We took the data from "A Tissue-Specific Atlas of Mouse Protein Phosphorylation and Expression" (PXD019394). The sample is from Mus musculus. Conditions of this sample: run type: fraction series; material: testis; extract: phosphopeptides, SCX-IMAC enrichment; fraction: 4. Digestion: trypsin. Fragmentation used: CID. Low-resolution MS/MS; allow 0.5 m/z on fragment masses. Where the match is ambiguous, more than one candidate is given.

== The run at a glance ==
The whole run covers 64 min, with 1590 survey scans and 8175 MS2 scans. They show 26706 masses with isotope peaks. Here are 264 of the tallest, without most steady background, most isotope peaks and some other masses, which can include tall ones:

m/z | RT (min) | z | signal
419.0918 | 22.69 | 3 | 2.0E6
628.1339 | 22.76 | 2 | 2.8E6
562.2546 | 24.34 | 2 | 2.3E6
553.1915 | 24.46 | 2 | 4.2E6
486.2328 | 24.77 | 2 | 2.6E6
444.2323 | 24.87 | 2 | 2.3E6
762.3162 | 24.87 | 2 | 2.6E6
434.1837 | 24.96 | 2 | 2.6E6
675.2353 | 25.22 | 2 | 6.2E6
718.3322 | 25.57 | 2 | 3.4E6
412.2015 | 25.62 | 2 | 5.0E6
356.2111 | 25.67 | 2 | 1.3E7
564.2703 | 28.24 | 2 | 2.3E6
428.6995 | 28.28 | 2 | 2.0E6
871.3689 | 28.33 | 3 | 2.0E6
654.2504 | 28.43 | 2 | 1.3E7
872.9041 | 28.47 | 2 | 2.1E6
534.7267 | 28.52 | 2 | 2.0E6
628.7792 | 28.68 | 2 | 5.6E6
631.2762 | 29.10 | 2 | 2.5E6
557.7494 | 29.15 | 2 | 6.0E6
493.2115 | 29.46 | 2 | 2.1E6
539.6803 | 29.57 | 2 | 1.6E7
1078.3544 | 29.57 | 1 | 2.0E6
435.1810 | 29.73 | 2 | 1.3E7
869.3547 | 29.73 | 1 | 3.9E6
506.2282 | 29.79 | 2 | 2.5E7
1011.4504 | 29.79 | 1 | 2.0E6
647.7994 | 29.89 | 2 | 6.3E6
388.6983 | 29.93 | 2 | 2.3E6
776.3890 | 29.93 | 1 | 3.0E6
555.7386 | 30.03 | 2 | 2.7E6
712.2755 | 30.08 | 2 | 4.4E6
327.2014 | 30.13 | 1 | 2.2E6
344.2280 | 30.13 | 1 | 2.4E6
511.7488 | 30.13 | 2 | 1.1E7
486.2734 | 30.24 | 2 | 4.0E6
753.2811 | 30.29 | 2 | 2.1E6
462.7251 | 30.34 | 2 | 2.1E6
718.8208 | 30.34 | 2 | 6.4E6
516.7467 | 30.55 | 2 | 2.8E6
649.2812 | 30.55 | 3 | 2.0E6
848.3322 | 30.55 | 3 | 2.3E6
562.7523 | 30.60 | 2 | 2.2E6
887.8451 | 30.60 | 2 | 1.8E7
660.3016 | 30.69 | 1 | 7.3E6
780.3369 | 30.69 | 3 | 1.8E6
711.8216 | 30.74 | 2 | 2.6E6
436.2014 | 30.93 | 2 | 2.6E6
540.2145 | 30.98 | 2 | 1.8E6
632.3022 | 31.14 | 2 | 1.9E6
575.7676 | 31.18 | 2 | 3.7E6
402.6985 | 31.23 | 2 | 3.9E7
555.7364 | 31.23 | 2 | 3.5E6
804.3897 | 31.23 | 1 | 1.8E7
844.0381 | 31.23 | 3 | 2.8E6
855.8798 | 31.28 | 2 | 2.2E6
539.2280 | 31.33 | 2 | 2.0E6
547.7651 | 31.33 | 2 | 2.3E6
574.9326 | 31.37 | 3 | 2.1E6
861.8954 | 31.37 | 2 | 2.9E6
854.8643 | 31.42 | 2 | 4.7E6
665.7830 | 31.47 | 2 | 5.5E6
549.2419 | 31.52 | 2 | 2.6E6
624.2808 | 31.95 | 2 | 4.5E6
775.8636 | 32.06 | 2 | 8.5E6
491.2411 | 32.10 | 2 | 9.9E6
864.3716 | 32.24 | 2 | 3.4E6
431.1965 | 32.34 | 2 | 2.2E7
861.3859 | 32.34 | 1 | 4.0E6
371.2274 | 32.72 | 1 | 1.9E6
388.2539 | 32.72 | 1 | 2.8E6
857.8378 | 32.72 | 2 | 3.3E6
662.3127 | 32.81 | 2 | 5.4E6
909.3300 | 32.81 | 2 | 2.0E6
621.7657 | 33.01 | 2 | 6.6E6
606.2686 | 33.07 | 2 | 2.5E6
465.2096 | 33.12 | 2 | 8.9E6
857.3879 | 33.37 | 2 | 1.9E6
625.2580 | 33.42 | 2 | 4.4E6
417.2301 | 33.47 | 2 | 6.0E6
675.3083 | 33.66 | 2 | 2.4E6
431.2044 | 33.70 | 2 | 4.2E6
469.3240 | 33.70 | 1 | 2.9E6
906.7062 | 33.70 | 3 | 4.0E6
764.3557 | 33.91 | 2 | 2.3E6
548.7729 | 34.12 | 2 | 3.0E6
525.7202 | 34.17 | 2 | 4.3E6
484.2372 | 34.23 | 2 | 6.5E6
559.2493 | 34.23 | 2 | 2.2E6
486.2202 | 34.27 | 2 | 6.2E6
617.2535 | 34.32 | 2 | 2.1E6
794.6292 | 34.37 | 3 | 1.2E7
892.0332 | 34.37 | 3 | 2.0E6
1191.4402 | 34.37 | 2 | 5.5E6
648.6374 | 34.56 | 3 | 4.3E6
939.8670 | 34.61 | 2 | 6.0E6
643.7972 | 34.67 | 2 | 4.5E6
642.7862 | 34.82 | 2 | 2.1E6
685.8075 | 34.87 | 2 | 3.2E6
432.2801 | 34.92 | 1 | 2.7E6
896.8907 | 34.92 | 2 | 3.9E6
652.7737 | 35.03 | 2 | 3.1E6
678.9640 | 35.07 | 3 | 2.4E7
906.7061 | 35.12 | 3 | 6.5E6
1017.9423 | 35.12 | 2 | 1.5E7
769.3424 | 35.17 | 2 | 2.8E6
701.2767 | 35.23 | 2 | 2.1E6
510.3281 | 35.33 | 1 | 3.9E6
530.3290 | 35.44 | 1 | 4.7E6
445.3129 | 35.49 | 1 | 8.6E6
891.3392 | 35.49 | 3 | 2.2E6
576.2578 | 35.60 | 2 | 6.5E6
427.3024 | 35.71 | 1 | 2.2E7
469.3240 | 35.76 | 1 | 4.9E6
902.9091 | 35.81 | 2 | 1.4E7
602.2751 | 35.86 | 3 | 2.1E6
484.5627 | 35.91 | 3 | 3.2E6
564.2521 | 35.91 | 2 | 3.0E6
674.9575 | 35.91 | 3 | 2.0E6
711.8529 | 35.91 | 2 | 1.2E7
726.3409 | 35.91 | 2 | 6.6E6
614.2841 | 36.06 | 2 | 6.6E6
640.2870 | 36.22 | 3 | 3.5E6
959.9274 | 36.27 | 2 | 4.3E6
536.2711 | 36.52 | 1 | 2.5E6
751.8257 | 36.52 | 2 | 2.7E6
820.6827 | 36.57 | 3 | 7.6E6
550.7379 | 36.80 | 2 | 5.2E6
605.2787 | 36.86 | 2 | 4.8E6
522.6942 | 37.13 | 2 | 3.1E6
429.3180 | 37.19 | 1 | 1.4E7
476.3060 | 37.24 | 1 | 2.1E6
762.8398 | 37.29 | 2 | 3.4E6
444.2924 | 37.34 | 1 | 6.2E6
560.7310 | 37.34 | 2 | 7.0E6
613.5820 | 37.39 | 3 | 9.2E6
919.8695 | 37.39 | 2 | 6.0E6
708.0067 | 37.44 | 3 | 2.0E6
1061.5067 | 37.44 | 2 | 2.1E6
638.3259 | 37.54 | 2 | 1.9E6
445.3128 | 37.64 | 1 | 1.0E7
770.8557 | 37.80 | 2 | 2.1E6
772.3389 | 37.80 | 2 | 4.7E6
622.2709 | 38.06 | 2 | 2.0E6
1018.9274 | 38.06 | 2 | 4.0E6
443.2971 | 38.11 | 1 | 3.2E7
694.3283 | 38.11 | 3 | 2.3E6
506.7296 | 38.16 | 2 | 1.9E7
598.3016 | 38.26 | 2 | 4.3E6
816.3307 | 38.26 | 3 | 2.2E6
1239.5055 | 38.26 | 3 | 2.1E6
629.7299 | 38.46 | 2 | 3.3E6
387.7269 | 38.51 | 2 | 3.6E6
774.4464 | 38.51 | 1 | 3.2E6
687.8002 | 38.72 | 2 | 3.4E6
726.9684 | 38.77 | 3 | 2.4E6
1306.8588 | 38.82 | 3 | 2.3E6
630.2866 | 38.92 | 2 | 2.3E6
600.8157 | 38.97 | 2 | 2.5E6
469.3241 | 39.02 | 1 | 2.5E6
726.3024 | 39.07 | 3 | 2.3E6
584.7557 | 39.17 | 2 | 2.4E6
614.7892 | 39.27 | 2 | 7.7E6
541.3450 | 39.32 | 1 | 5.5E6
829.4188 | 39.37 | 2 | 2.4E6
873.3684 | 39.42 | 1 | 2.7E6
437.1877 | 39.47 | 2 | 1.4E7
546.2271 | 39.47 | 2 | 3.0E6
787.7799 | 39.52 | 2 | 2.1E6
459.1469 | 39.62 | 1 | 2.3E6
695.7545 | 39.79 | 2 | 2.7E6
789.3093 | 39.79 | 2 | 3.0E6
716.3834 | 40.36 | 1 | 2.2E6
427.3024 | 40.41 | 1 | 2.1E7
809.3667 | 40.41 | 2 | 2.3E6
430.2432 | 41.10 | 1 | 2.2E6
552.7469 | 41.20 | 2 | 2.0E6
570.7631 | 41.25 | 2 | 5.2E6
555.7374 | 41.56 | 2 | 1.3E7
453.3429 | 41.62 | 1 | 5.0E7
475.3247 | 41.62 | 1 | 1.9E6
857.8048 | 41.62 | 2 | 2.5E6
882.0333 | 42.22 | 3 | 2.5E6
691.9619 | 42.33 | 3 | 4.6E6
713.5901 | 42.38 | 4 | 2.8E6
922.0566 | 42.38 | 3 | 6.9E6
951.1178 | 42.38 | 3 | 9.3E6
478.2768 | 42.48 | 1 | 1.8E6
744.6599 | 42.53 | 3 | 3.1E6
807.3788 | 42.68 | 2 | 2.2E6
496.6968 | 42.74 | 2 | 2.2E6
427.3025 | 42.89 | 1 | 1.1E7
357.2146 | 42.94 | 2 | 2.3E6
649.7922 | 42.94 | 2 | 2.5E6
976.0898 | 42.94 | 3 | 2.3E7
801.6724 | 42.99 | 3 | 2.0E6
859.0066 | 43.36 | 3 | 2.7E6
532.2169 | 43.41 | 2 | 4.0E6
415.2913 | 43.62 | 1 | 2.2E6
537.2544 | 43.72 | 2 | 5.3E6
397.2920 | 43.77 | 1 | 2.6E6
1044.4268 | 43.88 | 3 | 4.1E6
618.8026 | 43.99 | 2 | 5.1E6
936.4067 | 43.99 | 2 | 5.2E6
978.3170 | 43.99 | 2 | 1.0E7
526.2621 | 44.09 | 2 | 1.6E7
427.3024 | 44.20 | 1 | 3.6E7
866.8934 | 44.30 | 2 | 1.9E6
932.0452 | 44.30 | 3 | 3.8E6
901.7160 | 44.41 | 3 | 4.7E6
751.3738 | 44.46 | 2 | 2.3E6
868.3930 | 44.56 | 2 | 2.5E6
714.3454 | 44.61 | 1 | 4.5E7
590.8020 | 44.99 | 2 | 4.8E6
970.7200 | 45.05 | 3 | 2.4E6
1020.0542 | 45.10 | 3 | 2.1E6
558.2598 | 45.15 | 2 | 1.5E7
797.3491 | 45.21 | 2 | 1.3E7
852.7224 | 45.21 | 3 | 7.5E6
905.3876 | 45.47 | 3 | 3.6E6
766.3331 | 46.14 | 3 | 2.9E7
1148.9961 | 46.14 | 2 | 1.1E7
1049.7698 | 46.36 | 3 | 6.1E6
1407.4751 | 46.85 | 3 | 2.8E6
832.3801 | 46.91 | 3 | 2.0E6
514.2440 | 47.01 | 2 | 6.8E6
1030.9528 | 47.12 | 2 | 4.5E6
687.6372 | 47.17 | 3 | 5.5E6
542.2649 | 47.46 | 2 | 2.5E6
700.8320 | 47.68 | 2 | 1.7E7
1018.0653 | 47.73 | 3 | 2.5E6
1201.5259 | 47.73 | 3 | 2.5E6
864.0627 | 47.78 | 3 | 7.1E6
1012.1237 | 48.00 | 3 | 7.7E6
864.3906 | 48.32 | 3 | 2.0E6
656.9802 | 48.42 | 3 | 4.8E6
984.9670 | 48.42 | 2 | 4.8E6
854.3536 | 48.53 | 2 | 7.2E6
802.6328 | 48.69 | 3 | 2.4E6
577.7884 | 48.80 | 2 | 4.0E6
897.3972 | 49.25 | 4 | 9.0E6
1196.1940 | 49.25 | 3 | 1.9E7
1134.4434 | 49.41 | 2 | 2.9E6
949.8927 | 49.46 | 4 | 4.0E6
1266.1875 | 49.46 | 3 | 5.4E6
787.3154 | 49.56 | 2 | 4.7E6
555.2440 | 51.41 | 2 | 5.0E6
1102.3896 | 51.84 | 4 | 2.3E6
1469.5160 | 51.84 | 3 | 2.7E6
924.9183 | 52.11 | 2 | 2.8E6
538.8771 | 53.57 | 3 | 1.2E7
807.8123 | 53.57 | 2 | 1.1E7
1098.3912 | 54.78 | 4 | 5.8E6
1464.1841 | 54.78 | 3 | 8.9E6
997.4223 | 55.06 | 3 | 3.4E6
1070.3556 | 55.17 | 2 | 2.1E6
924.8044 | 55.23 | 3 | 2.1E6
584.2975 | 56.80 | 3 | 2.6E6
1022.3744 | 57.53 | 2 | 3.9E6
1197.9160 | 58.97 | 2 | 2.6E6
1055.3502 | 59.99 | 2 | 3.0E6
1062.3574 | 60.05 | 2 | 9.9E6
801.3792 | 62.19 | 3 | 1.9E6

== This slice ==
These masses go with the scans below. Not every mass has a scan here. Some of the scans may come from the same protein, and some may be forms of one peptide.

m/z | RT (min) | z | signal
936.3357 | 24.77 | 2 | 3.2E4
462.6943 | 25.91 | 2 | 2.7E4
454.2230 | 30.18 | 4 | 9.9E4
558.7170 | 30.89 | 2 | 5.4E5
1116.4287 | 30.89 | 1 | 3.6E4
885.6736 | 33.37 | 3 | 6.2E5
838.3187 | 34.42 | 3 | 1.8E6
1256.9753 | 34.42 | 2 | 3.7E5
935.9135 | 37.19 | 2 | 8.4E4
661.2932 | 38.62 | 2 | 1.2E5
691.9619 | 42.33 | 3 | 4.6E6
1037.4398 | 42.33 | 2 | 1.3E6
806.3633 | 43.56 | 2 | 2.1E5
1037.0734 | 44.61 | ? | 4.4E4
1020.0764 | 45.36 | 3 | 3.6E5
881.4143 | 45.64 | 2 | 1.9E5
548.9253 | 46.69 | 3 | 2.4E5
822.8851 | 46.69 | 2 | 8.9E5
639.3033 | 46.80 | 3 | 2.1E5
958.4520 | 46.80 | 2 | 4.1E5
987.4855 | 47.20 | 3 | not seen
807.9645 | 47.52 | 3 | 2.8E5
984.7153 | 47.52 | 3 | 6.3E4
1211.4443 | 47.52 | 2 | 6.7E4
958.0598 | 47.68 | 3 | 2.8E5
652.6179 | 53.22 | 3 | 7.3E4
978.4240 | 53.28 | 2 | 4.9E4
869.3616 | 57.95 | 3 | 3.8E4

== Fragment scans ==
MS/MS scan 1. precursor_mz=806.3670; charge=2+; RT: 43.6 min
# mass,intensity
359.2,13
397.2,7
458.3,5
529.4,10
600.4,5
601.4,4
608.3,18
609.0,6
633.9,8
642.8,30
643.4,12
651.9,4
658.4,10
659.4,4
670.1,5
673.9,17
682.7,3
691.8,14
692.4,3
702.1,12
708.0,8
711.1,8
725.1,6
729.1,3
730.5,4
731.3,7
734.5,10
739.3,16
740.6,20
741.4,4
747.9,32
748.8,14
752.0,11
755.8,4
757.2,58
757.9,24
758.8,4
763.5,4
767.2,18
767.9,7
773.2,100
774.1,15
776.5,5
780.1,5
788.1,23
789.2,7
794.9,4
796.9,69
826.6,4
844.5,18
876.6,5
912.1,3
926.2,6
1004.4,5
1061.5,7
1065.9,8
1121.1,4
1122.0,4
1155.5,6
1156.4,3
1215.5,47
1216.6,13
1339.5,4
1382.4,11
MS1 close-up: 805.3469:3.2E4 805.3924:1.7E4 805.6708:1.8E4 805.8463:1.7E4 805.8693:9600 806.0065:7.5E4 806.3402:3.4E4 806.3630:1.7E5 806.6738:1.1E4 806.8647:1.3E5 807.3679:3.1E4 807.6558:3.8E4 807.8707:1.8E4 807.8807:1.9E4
Labelled peaks: p-18^2+ = 796.9; y12 = 1215.5; y13-98^2+ = 642.8; b6 = 608.3; y8 = 844.5; y7-18 = 739.3; y13^2+ = 691.8; y3 = 359.2; y12 isotope = 1216.6; y13 = 1382.4; y5 = 529.4; y6 = 658.4; b3 = 397.2; y10 = 1061.5; b12-98 = 1155.5; y4 = 458.3; b7-98 = 670.1; y9 = 1004.4; y14^2+ = 755.8; y6 isotope = 659.4; b14-98 = 1339.5; y8-18 = 826.6; b12-98 isotope = 1156.4
Best hit: TQS(+79.97)PGGC(+57.02)SVEAVLAR (99%)
From: Protein HEXIM2 (Hexim2, Q3TVI4)

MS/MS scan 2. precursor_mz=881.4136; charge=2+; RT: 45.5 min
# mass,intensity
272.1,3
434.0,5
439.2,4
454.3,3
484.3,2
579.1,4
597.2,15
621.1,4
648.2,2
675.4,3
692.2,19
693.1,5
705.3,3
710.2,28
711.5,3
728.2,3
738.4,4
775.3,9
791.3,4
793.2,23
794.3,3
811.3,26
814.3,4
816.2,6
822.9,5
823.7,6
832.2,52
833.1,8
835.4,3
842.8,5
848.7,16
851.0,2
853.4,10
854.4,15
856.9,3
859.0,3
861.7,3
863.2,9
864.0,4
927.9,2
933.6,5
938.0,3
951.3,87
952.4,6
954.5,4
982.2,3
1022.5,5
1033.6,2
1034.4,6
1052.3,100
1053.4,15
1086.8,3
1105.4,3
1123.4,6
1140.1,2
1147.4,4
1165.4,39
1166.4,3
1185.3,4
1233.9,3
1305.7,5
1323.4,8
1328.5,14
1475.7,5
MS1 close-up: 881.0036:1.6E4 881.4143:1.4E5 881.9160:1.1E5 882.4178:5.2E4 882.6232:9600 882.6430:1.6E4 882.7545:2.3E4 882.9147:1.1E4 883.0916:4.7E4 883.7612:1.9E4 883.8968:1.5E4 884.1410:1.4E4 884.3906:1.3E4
Labelled peaks: y9 = 1052.3; y8 = 951.3; p-98^2+ = 832.2; y10 = 1165.4; b6 = 710.2; b7 = 811.3; b7-18 = 793.2; b6-18 = 692.2; y7 = 854.4; b5 = 597.2; y9 isotope = 1053.4; y11 = 1328.5; y8-98 = 853.4; b12 = 1323.4; b10 = 1123.4; y8 isotope = 952.4; b12-18 = 1305.7; b4 = 434.0; b9 = 1022.5; y9-98 = 954.5; y5-18 = 621.1; y3 = 439.2; y10-18 = 1147.4; b5-18 = 579.1; y2 = 272.1; y10 isotope = 1166.4; b10-18 = 1105.4; y4-98 = 454.3
Best hit: ASQFYITPNTSLS(+79.97)PR (98%)
From: YLP motif-containing protein 1 (Ylpm1, D3YWX2)

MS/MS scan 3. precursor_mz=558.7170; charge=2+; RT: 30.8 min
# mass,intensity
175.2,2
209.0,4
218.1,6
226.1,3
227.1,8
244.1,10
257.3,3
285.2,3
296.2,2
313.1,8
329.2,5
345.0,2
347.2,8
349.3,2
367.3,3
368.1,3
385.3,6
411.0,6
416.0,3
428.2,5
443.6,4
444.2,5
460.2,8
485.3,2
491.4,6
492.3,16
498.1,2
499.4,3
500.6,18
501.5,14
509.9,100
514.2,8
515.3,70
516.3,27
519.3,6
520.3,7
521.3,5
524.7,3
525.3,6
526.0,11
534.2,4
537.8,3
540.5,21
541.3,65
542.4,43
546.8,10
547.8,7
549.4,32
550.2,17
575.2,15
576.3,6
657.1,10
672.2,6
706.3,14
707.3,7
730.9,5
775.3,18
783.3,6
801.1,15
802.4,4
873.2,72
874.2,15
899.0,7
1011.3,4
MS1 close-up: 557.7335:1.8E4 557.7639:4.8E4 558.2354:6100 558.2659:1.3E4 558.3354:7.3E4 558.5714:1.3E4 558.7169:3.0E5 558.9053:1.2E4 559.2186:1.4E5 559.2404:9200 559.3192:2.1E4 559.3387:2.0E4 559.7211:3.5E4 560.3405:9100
Labelled peaks: p-98^2+ = 509.9; y7 = 873.2; p-18^2+ = 549.4; y7-98 = 775.3; y8-18^2+ = 492.3; y7 isotope = 874.2; y5 = 575.2; b7-98 = 801.1; y6 = 706.3; b5 = 657.1; b2 = 244.1; y3 = 347.2; y4 = 460.2; b3-98 = 313.1; b2-17 = 227.1; y6 isotope = 707.3; b6-98 = 672.2; y2 = 218.1; y5 isotope = 576.3; b3 = 411.0; b4-98 = 444.2; b2-18 = 226.1
Best hit: DQS(+79.97)MDLEAK (99%)
From: Espin (Espn, Q9ET47)

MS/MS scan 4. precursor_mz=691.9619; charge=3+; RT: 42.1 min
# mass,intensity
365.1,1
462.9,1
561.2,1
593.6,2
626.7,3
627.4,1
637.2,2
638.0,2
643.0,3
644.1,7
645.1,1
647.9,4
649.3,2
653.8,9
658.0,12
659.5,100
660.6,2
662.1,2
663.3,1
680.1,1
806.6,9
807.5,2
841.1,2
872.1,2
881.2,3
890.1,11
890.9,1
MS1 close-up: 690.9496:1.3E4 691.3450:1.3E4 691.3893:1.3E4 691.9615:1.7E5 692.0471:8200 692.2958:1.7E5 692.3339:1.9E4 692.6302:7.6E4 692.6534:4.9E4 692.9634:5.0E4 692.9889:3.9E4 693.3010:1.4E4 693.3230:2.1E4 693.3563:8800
Labelled peaks: p-98^3+ = 659.5; y11^2+ = 658.0; y15^2+ = 890.1; y14^2+ = 806.6; b15-98^2+ = 872.1; y15-98^2+ = 841.1
Best hit: S(+79.97)QS(+79.97)PSISHC(+57.02)QVEQLVSK (85%)
From: HORMA domain-containing protein 1 (Hormad1, Q9D5T7)

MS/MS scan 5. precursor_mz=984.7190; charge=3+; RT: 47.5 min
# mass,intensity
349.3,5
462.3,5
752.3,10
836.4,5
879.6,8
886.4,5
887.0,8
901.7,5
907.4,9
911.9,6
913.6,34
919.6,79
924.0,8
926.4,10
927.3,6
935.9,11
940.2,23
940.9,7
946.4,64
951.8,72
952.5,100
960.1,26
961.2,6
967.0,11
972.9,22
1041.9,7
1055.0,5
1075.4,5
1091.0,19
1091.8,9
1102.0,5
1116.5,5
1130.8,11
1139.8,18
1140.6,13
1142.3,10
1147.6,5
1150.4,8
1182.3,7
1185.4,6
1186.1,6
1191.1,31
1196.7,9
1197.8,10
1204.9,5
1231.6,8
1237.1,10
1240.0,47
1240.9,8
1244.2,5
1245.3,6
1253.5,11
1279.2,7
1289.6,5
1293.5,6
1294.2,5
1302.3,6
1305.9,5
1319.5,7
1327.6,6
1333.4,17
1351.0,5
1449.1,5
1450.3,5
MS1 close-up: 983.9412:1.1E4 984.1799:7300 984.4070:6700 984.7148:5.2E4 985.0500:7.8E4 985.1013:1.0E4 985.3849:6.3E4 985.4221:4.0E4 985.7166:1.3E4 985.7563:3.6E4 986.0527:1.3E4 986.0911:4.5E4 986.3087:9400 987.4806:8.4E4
Labelled peaks: p-98^3+ = 952.5; b16^2+ = 919.6; y20^2+ = 1240.0; y20-98^2+ = 1191.1; y18-98^2+ = 1091.0; y18^2+ = 1139.8; y22^2+ = 1333.4; y18-18^2+ = 1130.8; b22-98^2+ = 1253.5; b14^2+ = 752.3; b21-18^2+ = 1237.1; y19^2+ = 1196.7; b22-18^2+ = 1293.5; y23-98^2+ = 1327.6; y19-98^2+ = 1147.6; y3 = 349.3; y4 = 462.3
Best hit: LSSSVSLGNNHEYDS(+79.97)S(+79.97)DT(+79.97)DEIIAMK (65%); else LSSSVSLGNNHEY(+79.97)DS(+79.97)S(+79.97)DTDEIIAMK (10%); else LSSSVSLGNNHEY(+79.97)DS(+79.97)SDT(+79.97)DEIIAMK (10%); else LSSSVSLGNNHEY(+79.97)DSS(+79.97)DT(+79.97)DEIIAMK (5%)
From: Nucleolar protein 8 (Nol8, Q3UHX0)

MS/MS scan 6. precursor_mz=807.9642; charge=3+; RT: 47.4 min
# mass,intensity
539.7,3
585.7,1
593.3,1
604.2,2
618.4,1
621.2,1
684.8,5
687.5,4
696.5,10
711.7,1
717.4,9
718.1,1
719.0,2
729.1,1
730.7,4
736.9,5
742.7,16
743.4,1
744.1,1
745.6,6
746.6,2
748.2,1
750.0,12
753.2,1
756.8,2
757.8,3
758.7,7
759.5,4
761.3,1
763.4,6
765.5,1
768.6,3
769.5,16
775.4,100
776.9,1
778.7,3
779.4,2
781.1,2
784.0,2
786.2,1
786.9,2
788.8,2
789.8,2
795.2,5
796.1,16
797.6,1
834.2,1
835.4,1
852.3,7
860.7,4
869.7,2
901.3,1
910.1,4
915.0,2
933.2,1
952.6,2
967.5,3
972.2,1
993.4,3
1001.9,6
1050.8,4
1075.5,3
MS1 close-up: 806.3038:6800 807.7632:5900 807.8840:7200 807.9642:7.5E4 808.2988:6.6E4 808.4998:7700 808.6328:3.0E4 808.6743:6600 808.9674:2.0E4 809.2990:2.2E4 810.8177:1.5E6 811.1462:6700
Labelled peaks: p-98^3+ = 775.4; y18^3+ = 750.0; y12-98^2+ = 696.5; y18-98^3+ = 717.4; y14^2+ = 852.3; y17-98^2+ = 1001.9; y17^2+ = 1050.8; y15^2+ = 910.1; y18-98^2+ = 1075.5; y16^2+ = 967.5
Best hit: SSM(+15.99)S(+79.97)DDDVDS(+79.97)EDELKMMIAK (85%); else SS(+79.97)M(+15.99)SDDDVDS(+79.97)EDELKMMIAK (10%); else S(+79.97)SM(+15.99)SDDDVDS(+79.97)EDELKMMIAK (5%)
From: Nucleolar protein 8 (Nol8, Q3UHX0)

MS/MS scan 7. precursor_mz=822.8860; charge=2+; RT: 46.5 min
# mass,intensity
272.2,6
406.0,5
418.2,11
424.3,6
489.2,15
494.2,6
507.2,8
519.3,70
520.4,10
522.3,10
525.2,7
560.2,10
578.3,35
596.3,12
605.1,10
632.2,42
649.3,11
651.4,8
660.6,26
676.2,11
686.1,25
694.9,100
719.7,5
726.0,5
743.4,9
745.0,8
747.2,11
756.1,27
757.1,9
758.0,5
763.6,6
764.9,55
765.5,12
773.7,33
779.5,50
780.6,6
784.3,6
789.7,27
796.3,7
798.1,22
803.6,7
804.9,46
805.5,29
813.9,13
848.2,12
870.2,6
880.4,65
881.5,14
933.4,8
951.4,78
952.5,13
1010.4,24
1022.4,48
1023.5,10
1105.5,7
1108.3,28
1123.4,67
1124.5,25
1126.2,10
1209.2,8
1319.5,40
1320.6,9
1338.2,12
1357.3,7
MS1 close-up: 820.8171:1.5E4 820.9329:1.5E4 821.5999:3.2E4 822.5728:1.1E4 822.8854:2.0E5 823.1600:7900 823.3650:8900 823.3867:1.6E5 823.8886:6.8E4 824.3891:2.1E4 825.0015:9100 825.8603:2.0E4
Labelled peaks: y13-98^2+ = 694.9; y8 = 951.4; y4 = 519.3; y10 = 1123.4; y7 = 880.4; y6 = 779.5; y9 = 1022.4; y5 = 632.2; y12 = 1319.5; p-98^2+ = 773.7; b11-18 = 1108.3; y12^2+ = 660.6; y10 isotope = 1124.5; y7 isotope = 881.5; y8 isotope = 952.5; p-18^2+ = 813.9; b7-98 = 596.3; b9-18 = 848.2; b8-18 = 747.2; y3 = 418.2; b7-18 = 676.2; b6-18 = 605.1; b11 = 1126.2; y9 isotope = 1023.5; y4 isotope = 520.4; b5 = 522.3; y12 isotope = 1320.6; y8-18 = 933.4; y12-18^2+ = 651.4; y10-18 = 1105.5; b6-98 = 525.2; b5-98 = 424.3; a5 = 494.2; y6 isotope = 780.6; y2-17 = 272.2; b4-17 = 406.0
Best hit: ASS(+79.97)PVTAATFITENR (95%)
From: Anillin (Anln, Q8K298)

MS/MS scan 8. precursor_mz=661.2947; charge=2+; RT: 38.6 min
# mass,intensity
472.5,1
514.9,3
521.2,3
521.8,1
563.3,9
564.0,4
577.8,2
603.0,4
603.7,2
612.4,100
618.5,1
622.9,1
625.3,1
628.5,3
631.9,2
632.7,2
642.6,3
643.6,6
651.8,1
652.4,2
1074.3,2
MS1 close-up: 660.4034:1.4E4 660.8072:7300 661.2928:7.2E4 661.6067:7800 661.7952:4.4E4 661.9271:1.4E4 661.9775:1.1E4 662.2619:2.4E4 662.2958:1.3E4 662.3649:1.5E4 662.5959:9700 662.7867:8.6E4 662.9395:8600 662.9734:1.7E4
Labelled peaks: p-98^2+ = 612.4; y5-18 = 628.5; y8^2+ = 521.2
Best hit: S(+79.97)LS(+79.97)VERLETK (65%); else S(+79.97)LSVERLET(+79.97)K (20%)
From: Tyrosine-protein phosphatase non-receptor type 3 (Ptpn3, A2ALK8)

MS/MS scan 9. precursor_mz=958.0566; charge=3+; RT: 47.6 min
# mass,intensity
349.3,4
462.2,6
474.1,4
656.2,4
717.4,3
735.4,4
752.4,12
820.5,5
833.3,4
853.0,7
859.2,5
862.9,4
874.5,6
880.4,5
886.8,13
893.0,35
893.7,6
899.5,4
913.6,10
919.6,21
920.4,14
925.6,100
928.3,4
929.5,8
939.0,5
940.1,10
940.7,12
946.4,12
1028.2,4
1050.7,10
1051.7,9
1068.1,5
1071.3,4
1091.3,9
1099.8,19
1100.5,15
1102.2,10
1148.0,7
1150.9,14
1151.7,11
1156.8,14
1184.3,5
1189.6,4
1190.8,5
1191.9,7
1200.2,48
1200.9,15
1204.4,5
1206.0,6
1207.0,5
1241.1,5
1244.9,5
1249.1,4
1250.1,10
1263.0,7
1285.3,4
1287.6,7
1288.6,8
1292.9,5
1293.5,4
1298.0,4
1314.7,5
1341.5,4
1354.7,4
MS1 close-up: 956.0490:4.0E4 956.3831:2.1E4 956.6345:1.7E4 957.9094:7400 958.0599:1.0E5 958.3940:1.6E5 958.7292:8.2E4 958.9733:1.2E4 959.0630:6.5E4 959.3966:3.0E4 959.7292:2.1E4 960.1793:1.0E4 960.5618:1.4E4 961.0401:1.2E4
Labelled peaks: p-98^3+ = 925.6; y20^2+ = 1200.2; b16^2+ = 919.6; y18^2+ = 1099.8; y19^2+ or b21-98^2+ = 1156.8; y20-98^2+ = 1150.9; b14^2+ = 752.4; y23-98^2+ = 1287.6; b21^2+ = 1206.0; y4 = 462.2; b24-98^2+ = 1314.7; b5 = 474.1; b23-98^2+ = 1249.1; b23^2+ = 1298.0; y3 = 349.3
Best hit: LSSSVSLGNNHEYDS(+79.97)S(+79.97)DTDEIIAMK (65%); else LSSSVSLGNNHEY(+79.97)DS(+79.97)SDTDEIIAMK (10%); else LSSSVSLGNNHEY(+79.97)DSS(+79.97)DTDEIIAMK (5%); else LSSSVSLGNNHEYDSS(+79.97)DT(+79.97)DEIIAMK (5%)
From: Nucleolar protein 8 (Nol8, Q3UHX0)

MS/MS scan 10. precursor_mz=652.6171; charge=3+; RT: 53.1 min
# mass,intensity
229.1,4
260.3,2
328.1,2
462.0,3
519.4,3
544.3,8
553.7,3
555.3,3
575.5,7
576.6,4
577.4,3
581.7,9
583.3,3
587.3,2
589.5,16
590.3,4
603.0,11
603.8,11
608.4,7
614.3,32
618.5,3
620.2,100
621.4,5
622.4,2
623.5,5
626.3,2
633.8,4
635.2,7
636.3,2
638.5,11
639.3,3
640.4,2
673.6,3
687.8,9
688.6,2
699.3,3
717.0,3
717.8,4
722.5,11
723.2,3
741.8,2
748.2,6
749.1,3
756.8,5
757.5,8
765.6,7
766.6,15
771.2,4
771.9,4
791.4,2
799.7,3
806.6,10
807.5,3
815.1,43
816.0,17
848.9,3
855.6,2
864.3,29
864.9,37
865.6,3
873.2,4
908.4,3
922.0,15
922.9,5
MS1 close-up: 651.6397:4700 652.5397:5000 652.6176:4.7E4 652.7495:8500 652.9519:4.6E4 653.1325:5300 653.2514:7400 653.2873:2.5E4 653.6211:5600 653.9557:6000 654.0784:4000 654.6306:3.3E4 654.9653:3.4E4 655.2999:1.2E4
Labelled peaks: p-98^3+ = 620.2; y13^2+ = 815.1; y14^2+ = 864.3; y10-98^2+ = 589.5; y15^2+ = 922.0; y12-98^2+ = 722.5; y9^2+ = 603.0; y10^2+ = 638.5; y11^2+ = 687.8; b2 = 229.1; b6-98 = 583.3; y2 = 260.3; b3 = 328.1
Best hit: LDVSS(+79.97)VAS(+79.97)DTERFELK (85%); else LDVS(+79.97)SVAS(+79.97)DTERFELK (10%)
From: Lipopolysaccharide-responsive and beige-like anchor protein (Lrba, Q9ESE1)

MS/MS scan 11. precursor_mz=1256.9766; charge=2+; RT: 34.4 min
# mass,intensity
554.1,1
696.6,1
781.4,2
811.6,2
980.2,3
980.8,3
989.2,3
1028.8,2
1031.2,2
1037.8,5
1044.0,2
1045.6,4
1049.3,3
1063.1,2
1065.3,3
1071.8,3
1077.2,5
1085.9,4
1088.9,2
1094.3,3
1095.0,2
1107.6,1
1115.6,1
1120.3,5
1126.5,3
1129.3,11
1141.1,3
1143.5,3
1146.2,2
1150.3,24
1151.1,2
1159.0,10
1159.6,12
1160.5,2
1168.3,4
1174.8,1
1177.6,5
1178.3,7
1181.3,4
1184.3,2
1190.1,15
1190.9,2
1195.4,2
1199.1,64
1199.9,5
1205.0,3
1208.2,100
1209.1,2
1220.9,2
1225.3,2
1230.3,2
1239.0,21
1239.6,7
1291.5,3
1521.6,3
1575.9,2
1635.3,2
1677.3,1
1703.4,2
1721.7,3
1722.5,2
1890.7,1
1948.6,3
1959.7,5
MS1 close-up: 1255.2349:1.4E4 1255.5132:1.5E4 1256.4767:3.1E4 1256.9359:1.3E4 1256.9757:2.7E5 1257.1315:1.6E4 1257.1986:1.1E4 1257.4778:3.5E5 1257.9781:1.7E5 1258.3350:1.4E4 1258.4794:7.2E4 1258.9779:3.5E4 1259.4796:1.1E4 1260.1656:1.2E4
Labelled peaks: p-98^2+ = 1208.2; y10-18 = 1159.6; y20-18^2+ or y20-17^2+ = 1129.3; y17 = 1959.7; b10-17 = 1077.2; y18^2+ = 1037.8; y10 = 1177.6; y19-98^2+ = 1045.6; b10 = 1094.3; y15 = 1721.7; b17 = 1948.6; y9 = 1049.3; b8-98 = 781.4
Best hit: AS(+79.97)SIDS(+79.97)ASNTELQTHDMSSDEK (30%); else ASS(+79.97)IDS(+79.97)ASNTELQTHDMSSDEK (25%); else AS(+79.97)SIDSAS(+79.97)NTELQTHDMSSDEK (15%); else ASS(+79.97)IDSAS(+79.97)NTELQTHDMSSDEK (10%)
From: Lipopolysaccharide-responsive and beige-like anchor protein (Lrba, Q9ESE1), if the peptide is right

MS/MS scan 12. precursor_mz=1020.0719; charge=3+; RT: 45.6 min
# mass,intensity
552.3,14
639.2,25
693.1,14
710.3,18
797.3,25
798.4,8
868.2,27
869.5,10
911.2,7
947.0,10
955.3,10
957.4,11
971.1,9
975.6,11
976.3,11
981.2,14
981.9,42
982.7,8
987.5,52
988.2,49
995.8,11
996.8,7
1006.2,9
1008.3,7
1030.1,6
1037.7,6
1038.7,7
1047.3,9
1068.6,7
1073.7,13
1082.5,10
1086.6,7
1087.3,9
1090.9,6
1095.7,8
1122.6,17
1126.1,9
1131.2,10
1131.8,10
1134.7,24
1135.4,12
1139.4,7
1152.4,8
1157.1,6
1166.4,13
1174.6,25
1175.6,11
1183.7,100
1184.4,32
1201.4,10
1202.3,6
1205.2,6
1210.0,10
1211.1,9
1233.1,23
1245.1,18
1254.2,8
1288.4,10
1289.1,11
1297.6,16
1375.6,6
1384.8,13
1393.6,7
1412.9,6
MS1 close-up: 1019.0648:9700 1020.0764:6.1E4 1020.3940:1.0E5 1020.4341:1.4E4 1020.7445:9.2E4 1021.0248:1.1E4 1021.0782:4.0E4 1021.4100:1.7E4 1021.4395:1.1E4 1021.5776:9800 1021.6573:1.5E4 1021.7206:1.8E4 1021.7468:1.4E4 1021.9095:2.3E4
Labelled peaks: y22^2+ = 1183.7; p-98^3+ = 987.5; y23-98^2+ = 1184.4; b17^2+ = 868.2; y22-98^2+ or y21^2+ = 1134.7; y23^2+ = 1233.1; b24-18^2+ = 1245.1; y24^2+ = 1297.6; y4 = 552.3; b6 or y13-98^2+ = 693.1; y18-98^2+ = 957.4; b25-98^2+ or y24-18^2+ = 1288.4; b24^2+ = 1254.2; y9 = 1152.4; b24-98^2+ = 1205.2
Best hit: YSDVEVPASVTGHSFASDGDS(+79.97)GTC(+57.02)S(+79.97)PLR (50%); else YSDVEVPASVTGHSFASDGDSGT(+79.97)C(+57.02)S(+79.97)PLR (15%); else YSDVEVPASVTGHSFAS(+79.97)DGDSGTC(+57.02)S(+79.97)PLR (10%)
From: Alpha-adducin (Add1, Q9QYC0), if the peptide is right

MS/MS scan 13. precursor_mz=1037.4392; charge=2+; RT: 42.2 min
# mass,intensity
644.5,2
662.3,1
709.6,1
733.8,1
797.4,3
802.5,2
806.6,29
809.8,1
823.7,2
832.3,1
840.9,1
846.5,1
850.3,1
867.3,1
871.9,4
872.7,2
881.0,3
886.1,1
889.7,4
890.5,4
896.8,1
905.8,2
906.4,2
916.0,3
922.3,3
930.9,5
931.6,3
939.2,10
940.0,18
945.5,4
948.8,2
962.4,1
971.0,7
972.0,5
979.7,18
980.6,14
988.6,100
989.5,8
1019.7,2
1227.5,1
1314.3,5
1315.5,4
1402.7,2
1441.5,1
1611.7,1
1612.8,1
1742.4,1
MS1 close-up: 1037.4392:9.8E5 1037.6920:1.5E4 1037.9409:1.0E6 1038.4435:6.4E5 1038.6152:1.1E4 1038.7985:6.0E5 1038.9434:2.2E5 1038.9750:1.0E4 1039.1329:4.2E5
Labelled peaks: p-98^2+ = 988.6; y14^2+ = 806.6; b15-98^2+ = 871.9; y14-18^2+ = 797.4; y15-18^2+ = 881.0; b12-98 = 1402.7; b6-98 = 662.3
Best hit: S(+79.97)QS(+79.97)PSISHC(+57.02)QVEQLVSK (85%); else S(+79.97)QSPS(+79.97)ISHC(+57.02)QVEQLVSK (5%); else SQS(+79.97)PS(+79.97)ISHC(+57.02)QVEQLVSK (5%)
From: HORMA domain-containing protein 1 (Hormad1, Q9D5T7)

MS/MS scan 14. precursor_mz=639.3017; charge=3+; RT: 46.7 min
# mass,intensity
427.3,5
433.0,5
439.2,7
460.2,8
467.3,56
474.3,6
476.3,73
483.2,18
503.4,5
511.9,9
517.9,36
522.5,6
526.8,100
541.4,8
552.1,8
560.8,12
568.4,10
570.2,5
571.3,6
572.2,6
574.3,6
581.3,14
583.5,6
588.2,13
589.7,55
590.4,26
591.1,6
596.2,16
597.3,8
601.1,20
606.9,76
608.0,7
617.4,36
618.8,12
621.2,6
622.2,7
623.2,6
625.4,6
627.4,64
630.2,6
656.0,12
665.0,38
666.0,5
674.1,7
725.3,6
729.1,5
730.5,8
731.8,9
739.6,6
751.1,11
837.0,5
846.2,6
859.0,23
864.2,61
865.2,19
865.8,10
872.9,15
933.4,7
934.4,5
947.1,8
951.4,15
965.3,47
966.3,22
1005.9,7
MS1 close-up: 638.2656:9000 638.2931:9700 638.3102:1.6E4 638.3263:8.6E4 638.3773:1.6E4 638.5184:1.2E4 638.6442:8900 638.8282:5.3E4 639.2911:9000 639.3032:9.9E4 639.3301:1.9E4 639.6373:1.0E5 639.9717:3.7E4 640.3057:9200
Compared with scan 2, this peptide measures about 154.07 Da heavier. Recurring here: that scan's y8. Moved by the same mass: that scan's b4 to 588.2 (b6 here), b5 to 751.1 (b7 here), b6 to 864.2 (b8 here), b7 to 965.3 (b9 here).
Labelled peaks: y9^2+ = 526.8; p-98^3+ = 606.9; y8^2+ = 476.3; b8 = 864.2; b9 = 965.3; y11^2+ = 665.0; b9 isotope = 966.3; b8 isotope = 865.2; b9^2+ = 483.2; y8 = 951.4; b6 = 588.2; b7 = 751.1; b14-18^2+ = 730.5; y4 = 552.1; y5-18 = 621.2; b6-18 = 570.2; y8-98^2+ = 427.3
Best hit: GPASQFYITPNTSLS(+79.97)PR (85%); else GPASQFYITPNTS(+79.97)LSPR (10%)
From: YLP motif-containing protein 1 (Ylpm1, D3YWX2)

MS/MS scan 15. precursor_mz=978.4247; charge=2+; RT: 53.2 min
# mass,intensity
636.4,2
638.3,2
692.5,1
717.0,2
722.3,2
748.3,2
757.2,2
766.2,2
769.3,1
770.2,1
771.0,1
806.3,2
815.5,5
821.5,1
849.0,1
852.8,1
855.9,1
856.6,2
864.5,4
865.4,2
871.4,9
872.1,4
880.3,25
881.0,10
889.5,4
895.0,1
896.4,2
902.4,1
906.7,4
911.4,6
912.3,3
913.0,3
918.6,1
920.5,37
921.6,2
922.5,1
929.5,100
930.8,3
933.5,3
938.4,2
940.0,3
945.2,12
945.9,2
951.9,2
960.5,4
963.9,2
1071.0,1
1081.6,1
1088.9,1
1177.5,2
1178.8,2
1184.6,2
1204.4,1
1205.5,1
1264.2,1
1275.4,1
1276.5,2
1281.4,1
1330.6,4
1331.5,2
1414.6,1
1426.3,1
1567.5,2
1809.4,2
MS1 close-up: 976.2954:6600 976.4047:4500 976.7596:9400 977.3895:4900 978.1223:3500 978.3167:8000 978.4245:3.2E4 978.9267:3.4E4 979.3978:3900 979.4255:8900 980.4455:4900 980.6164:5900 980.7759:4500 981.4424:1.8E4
Labelled peaks: p-98^2+ = 929.5; y14^2+ = 864.5; y10-98 = 1177.5; b15-98^2+ = 856.6; y12-98^2+ = 722.3
Best hit: LDVSS(+79.97)VAS(+79.97)DTERFELK (85%); else LDVS(+79.97)SVAS(+79.97)DTERFELK (10%)
From: Lipopolysaccharide-responsive and beige-like anchor protein (Lrba, Q9ESE1)

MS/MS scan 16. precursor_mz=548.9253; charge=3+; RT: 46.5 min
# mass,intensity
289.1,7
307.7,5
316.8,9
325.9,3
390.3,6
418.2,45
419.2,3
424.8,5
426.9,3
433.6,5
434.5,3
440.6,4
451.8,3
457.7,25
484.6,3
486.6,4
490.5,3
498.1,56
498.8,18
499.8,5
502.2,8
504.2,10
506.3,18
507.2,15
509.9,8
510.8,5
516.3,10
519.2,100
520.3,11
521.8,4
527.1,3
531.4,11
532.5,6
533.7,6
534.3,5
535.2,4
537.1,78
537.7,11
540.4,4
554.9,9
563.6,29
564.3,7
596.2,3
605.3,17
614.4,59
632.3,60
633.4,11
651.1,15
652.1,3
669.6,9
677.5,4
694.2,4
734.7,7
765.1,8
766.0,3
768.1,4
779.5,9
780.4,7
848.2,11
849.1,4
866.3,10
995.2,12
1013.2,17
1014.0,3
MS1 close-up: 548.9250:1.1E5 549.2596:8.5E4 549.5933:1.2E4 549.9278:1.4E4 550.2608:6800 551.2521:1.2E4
The same neutral mass as scan 7, in a different charge state and at about the same time. The peaks in common include scan 7's y3, y4, y5 and y6.
Labelled peaks: y4 = 519.2; y5 = 632.3; b12^2+ = 614.4; b10-18^2+ = 498.1; y3 = 418.2; b11^2+ = 563.6; b6-18 or b12-18^2+ = 605.3; y4 isotope = 520.3; y5 isotope = 633.4; b9-18 = 848.2; b9 = 866.3; p-98^3+ = 516.3; b5-18 = 504.2; y5^2+ = 316.8; y6 = 779.5; b11-18^2+ = 554.9; y4-17 = 502.2; y2 = 289.1; b9^2+ = 433.6; b7 = 694.2; b9-18 isotope = 849.1; b3 = 325.9; y3 isotope = 419.2; b7-98 = 596.2
Best hit: ASS(+79.97)PVTAATFITENR (75%); else AS(+79.97)SPVTAATFITENR (20%)
From: Anillin (Anln, Q8K298)

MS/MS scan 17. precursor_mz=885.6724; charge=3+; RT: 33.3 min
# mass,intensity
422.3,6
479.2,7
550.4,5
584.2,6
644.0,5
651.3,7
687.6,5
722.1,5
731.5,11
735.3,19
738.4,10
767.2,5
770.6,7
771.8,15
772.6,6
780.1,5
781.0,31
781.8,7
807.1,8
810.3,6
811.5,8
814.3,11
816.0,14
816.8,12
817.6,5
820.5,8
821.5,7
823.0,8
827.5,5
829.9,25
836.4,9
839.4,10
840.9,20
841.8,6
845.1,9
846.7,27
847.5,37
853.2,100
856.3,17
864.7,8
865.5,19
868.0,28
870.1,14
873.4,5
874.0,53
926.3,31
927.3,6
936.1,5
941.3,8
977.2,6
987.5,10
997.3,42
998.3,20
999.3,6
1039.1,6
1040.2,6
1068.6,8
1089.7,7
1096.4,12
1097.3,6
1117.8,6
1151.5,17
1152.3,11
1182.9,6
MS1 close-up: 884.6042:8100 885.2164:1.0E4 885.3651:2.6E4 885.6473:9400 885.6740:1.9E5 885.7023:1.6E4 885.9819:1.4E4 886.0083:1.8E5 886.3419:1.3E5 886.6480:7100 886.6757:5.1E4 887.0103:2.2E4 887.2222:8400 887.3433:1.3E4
Labelled peaks: p-98^3+ = 853.2; y10 = 997.3; b15-98^2+ = 781.0; y9 = 926.3; y17^2+ = 846.7; b15^2+ = 829.9; y10 isotope = 998.3; b16^2+ = 865.5; y22^2+ = 1151.5; b16-18^2+ = 856.3; b16-98^2+ = 816.0; y11 = 1096.4; b14-98^2+ = 731.5; y8 = 839.4; y19^2+ = 987.5; y7 = 738.4; y4 = 479.2; y6 = 651.3; y3 = 422.3; y9 isotope = 927.3; y11 isotope = 1097.3; y5 = 550.4; b14^2+ = 780.1; b12^2+ = 687.6
Best hit: GES(+79.97)PAC(+57.02)S(+79.97)DHESGNAVASTSTAGFQK (70%); else GES(+79.97)PAC(+57.02)SDHES(+79.97)GNAVASTSTAGFQK (30%)
From: MCG1035416 (mCG_1035416, A0ABJ3HKR0)

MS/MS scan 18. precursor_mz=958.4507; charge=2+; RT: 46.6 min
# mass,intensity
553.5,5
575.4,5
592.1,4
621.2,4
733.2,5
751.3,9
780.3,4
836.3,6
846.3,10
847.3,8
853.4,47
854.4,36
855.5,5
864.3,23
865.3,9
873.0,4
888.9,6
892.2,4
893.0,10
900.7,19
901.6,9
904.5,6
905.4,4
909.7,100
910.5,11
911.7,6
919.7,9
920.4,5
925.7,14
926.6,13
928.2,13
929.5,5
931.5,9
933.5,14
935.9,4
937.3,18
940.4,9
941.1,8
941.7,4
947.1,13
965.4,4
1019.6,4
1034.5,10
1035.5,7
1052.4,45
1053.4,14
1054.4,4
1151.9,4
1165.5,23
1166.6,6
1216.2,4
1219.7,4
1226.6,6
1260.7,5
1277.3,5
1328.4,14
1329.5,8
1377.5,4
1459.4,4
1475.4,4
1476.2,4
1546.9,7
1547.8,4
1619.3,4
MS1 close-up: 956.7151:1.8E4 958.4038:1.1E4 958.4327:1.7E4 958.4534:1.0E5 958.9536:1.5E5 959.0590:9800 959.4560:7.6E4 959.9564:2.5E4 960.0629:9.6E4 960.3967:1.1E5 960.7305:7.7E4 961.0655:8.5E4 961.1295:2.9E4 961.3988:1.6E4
The same neutral mass as scan 14, in a different charge state and at about the same time. Recurring here: that scan's b7, b8 and b9.
Labelled peaks: p-98^2+ = 909.7; y8-98 = 853.4; y9 = 1052.4; b8 = 864.3; y10 = 1165.5; y9 isotope = 1053.4; y11 = 1328.4; b8-18 or y14^2+ = 846.3; a10 or y9-18 = 1034.5; b7 = 751.3; b8 isotope = 865.3; y11 isotope = 1329.5; y10 isotope = 1166.6; b7-18 = 733.2; b9 = 965.4; y5-18 = 621.2
Best hit: GPASQFYITPNTSLS(+79.97)PR (80%); else GPASQFYITPNTS(+79.97)LSPR (20%)
From: YLP motif-containing protein 1 (Ylpm1, D3YWX2)

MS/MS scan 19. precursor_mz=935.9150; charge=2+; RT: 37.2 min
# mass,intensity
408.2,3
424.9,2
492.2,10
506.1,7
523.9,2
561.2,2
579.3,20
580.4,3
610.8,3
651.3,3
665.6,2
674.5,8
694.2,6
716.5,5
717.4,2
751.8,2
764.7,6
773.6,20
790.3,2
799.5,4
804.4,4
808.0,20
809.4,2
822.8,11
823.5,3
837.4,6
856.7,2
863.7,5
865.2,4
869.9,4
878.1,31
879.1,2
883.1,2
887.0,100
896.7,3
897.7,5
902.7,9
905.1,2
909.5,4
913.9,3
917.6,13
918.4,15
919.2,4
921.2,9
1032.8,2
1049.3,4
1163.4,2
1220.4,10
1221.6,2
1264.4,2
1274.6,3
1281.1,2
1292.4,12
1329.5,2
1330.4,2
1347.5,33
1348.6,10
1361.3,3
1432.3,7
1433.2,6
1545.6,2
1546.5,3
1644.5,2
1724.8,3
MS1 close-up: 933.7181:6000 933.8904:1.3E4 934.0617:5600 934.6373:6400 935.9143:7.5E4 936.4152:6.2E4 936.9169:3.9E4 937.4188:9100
Labelled peaks: p-98^2+ = 887.0; y12 = 1347.5; y7 or y15-98^2+ = 808.0; y14^2+ = 773.6; y5 = 579.3; b12 = 1292.4; y12 isotope = 1348.6; y4 = 492.2; y8 = 921.2; y12^2+ = 674.5; b5-18 = 506.1; y6 = 694.2; y9 = 1049.3; b13-18 = 1361.3; y5 isotope = 580.4; y14 = 1545.6; y7-18 = 790.3; y10 = 1163.4; y15^2+ = 856.7; y5-18 = 561.2; y12-18 = 1329.5
Best hit: TGS(+79.97)PTPSNQLNDSPTFK (95%)
From: Histone-lysine N-methyltransferase SETD2 (Setd2, E9Q5F9)

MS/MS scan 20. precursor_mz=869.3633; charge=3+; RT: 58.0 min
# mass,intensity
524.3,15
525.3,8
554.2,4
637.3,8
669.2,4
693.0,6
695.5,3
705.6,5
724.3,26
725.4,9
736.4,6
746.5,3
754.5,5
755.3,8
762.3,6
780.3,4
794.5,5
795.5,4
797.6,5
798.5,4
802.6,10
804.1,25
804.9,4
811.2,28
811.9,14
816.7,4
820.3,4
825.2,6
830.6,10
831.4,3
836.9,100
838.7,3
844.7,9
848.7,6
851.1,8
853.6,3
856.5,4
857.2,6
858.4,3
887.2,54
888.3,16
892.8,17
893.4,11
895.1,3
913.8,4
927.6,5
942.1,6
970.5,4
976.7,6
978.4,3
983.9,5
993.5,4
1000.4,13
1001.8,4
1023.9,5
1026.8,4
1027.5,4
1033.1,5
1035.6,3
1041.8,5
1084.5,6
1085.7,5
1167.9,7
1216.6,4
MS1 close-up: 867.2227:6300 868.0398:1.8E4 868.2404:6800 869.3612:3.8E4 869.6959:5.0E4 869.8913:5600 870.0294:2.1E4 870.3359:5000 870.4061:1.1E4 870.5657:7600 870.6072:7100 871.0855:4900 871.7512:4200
Labelled peaks: p-98^3+ = 836.9; y7 or y15^2+ = 887.2; b15-98^2+ = 811.2; y6 = 724.3; b14^2+ = 804.1; b16-98^2+ = 892.8; y4 = 524.3; y8 = 1000.4; y20^3+ = 802.6; y6 isotope = 725.4; y5 = 637.3; y18^2+ = 1084.5; b18^2+ = 1041.8
Best hit: AES(+79.97)ADS(+79.97)LGSEDRDLLYSIDAYR (90%); else AES(+79.97)ADSLGS(+79.97)EDRDLLYSIDAYR (5%)
From: Anillin (Anln, Q8K298)

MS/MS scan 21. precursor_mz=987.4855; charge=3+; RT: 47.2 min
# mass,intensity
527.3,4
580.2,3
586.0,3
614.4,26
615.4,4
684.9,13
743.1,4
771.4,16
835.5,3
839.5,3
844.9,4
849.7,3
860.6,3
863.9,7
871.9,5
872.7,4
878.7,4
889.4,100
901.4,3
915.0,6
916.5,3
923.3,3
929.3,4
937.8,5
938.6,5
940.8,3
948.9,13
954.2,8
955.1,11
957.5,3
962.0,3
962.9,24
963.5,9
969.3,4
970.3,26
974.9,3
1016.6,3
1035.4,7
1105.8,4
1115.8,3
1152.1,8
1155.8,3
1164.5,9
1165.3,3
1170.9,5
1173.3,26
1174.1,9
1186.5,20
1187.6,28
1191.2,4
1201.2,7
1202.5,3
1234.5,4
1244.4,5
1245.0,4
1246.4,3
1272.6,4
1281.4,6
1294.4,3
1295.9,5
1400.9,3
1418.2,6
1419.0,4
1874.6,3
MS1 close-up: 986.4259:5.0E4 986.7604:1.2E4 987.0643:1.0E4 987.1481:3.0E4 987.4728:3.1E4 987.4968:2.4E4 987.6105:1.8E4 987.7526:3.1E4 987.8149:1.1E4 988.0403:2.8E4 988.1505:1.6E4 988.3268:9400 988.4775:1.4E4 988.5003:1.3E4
Labelled peaks: b10-18 = 889.4; b20-98^2+ = 970.3; b23^2+ = 1173.3; y6 = 614.4; y18^2+ = 962.9; b13-17 = 1186.5; y14^2+ = 771.4; b19^2+ = 955.1; b23-18^2+ = 1164.5; b11 = 1035.4; y26-98^2+ = 1295.9; y5 = 527.3; b14-18 = 1272.6; y6 isotope = 615.4; y25^2+ = 1294.4; y15^2+ = 835.5
Best hit: GLTTVFSGSGQPASQPES(+79.97)PQPLVSPAPSR as its M+1 isotope (85%)
From: Espin (Espn, Q9ET47)

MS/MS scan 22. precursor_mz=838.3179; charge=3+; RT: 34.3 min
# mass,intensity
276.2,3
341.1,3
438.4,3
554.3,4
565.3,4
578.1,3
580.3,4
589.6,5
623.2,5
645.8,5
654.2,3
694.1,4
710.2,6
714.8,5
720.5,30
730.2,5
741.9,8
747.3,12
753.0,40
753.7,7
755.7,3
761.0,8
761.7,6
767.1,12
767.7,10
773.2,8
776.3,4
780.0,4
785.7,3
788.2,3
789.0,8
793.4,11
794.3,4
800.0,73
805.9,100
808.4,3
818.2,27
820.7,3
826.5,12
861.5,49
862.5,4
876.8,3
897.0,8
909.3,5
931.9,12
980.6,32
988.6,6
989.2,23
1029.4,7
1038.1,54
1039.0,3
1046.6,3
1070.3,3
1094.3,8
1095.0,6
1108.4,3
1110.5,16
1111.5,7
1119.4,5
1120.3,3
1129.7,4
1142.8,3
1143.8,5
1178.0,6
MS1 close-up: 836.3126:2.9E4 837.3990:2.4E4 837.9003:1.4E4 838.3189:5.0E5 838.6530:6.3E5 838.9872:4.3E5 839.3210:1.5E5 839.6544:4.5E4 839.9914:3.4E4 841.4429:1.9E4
Labelled peaks: p-98^3+ = 805.9; y18^2+ = 1038.1; y15^2+ = 861.5; y17^2+ = 980.6; y14^2+ = 818.2; y18-98^2+ = 989.2; b20-18^2+ = 1110.5; y17-98^2+ = 931.9; y7-18 = 793.4; y13^2+ = 761.0; y16^2+ = 897.0; b10 = 1094.3; y11^2+ = 645.8; b6-98 = 623.2; b20^2+ = 1119.4; b5 = 554.3; y5 = 565.3; b4-98 = 341.1; y2 = 276.2
Best hit: AS(+79.97)SIDS(+79.97)ASNTELQTHDMSSDEK (50%); else ASS(+79.97)IDS(+79.97)ASNTELQTHDMSSDEK (40%)
From: Lipopolysaccharide-responsive and beige-like anchor protein (Lrba, Q9ESE1)

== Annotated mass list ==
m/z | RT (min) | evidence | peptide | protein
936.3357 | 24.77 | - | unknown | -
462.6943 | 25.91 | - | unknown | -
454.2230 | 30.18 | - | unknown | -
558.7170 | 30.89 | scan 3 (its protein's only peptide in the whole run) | DQS(+79.97)MDLEAK | Espn (rests on one peptide)
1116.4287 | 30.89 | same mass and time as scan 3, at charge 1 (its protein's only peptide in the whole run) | DQS(+79.97)MDLEAK | Espn (rests on one peptide)
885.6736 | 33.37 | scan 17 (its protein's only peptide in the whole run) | GES(+79.97)PAC(+57.02)S(+79.97)DHESGNAVASTSTAGFQK (site uncertain) | MCG1035416 (A0ABJ3HKR0) (rests on one peptide)
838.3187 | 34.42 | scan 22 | AS(+79.97)SIDS(+79.97)ASNTELQTHDMSSDEK (site uncertain) | Lrba
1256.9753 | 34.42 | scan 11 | AS(+79.97)SIDS(+79.97)ASNTELQTHDMSSDEK (only a guess) | Lrba, if the peptide is right
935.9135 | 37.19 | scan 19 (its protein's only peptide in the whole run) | TGS(+79.97)PTPSNQLNDSPTFK | Setd2 (rests on one peptide)
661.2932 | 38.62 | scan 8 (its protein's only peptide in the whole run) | S(+79.97)LS(+79.97)VERLETK (site uncertain) | Ptpn3 (rests on one peptide)
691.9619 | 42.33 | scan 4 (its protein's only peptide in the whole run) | S(+79.97)QS(+79.97)PSISHC(+57.02)QVEQLVSK | Hormad1 (rests on one peptide)
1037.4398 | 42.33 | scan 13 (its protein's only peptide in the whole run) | S(+79.97)QS(+79.97)PSISHC(+57.02)QVEQLVSK (site uncertain) | Hormad1 (rests on one peptide)
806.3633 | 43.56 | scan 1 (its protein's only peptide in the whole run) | TQS(+79.97)PGGC(+57.02)SVEAVLAR | Hexim2 (rests on one peptide)
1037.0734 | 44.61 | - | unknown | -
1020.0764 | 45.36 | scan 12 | YSDVEVPASVTGHSFASDGDS(+79.97)GTC(+57.02)S(+79.97)PLR (uncertain) | Add1, if the peptide is right
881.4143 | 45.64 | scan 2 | ASQFYITPNTSLS(+79.97)PR | Ylpm1
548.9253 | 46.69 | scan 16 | ASS(+79.97)PVTAATFITENR (site uncertain) | Anln
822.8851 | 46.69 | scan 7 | ASS(+79.97)PVTAATFITENR | Anln
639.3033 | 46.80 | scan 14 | GPASQFYITPNTSLS(+79.97)PR (site uncertain) | Ylpm1
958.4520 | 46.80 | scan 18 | GPASQFYITPNTSLS(+79.97)PR (site uncertain) | Ylpm1
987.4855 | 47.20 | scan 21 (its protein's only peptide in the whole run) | GLTTVFSGSGQPASQPES(+79.97)PQPLVSPAPSR as its M+1 isotope | Espn (rests on one peptide)
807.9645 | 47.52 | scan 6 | SSM(+15.99)S(+79.97)DDDVDS(+79.97)EDELKMMIAK (site uncertain) | Nol8
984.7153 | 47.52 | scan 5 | LSSSVSLGNNHEYDS(+79.97)S(+79.97)DT(+79.97)DEIIAMK (site uncertain) | Nol8
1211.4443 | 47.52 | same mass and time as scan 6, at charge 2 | SSM(+15.99)S(+79.97)DDDVDS(+79.97)EDELKMMIAK (site uncertain) | Nol8
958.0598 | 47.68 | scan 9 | LSSSVSLGNNHEYDS(+79.97)S(+79.97)DTDEIIAMK (site uncertain) | Nol8
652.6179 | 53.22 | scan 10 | LDVSS(+79.97)VAS(+79.97)DTERFELK (site uncertain) | Lrba
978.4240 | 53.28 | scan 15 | LDVSS(+79.97)VAS(+79.97)DTERFELK (site uncertain) | Lrba
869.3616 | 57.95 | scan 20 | AES(+79.97)ADS(+79.97)LGSEDRDLLYSIDAYR (site uncertain) | Anln

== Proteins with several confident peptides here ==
- Scans 2, 14 and 18: 2 peptides of YLP motif-containing protein 1 (Ylpm1, D3YWX2). These scans cover residues 810-826 of its 2139 residues.
- Scans 3 and 21: 2 peptides of Espin (Espn, Q9ET47). These scans cover residues 340-348 and 691-719 of its 871 residues.
- Scans 5, 6 and 9: 2 peptides of Nucleolar protein 8 (Nol8, Q3UHX0). These scans cover residues 297-316 and 350-374 of its 1147 residues.
- Scans 7, 16 and 20: 2 peptides of Anillin (Anln, Q8K298). These scans cover residues 291-305 and 651-672 of its 1121 residues.
- Scans 10, 15 and 22: 2 peptides of Lipopolysaccharide-responsive and beige-like anchor protein (Lrba, Q9ESE1). These scans cover residues 998-1019 and 1241-1256 of its 2856 residues. Scan 11 may belong here too.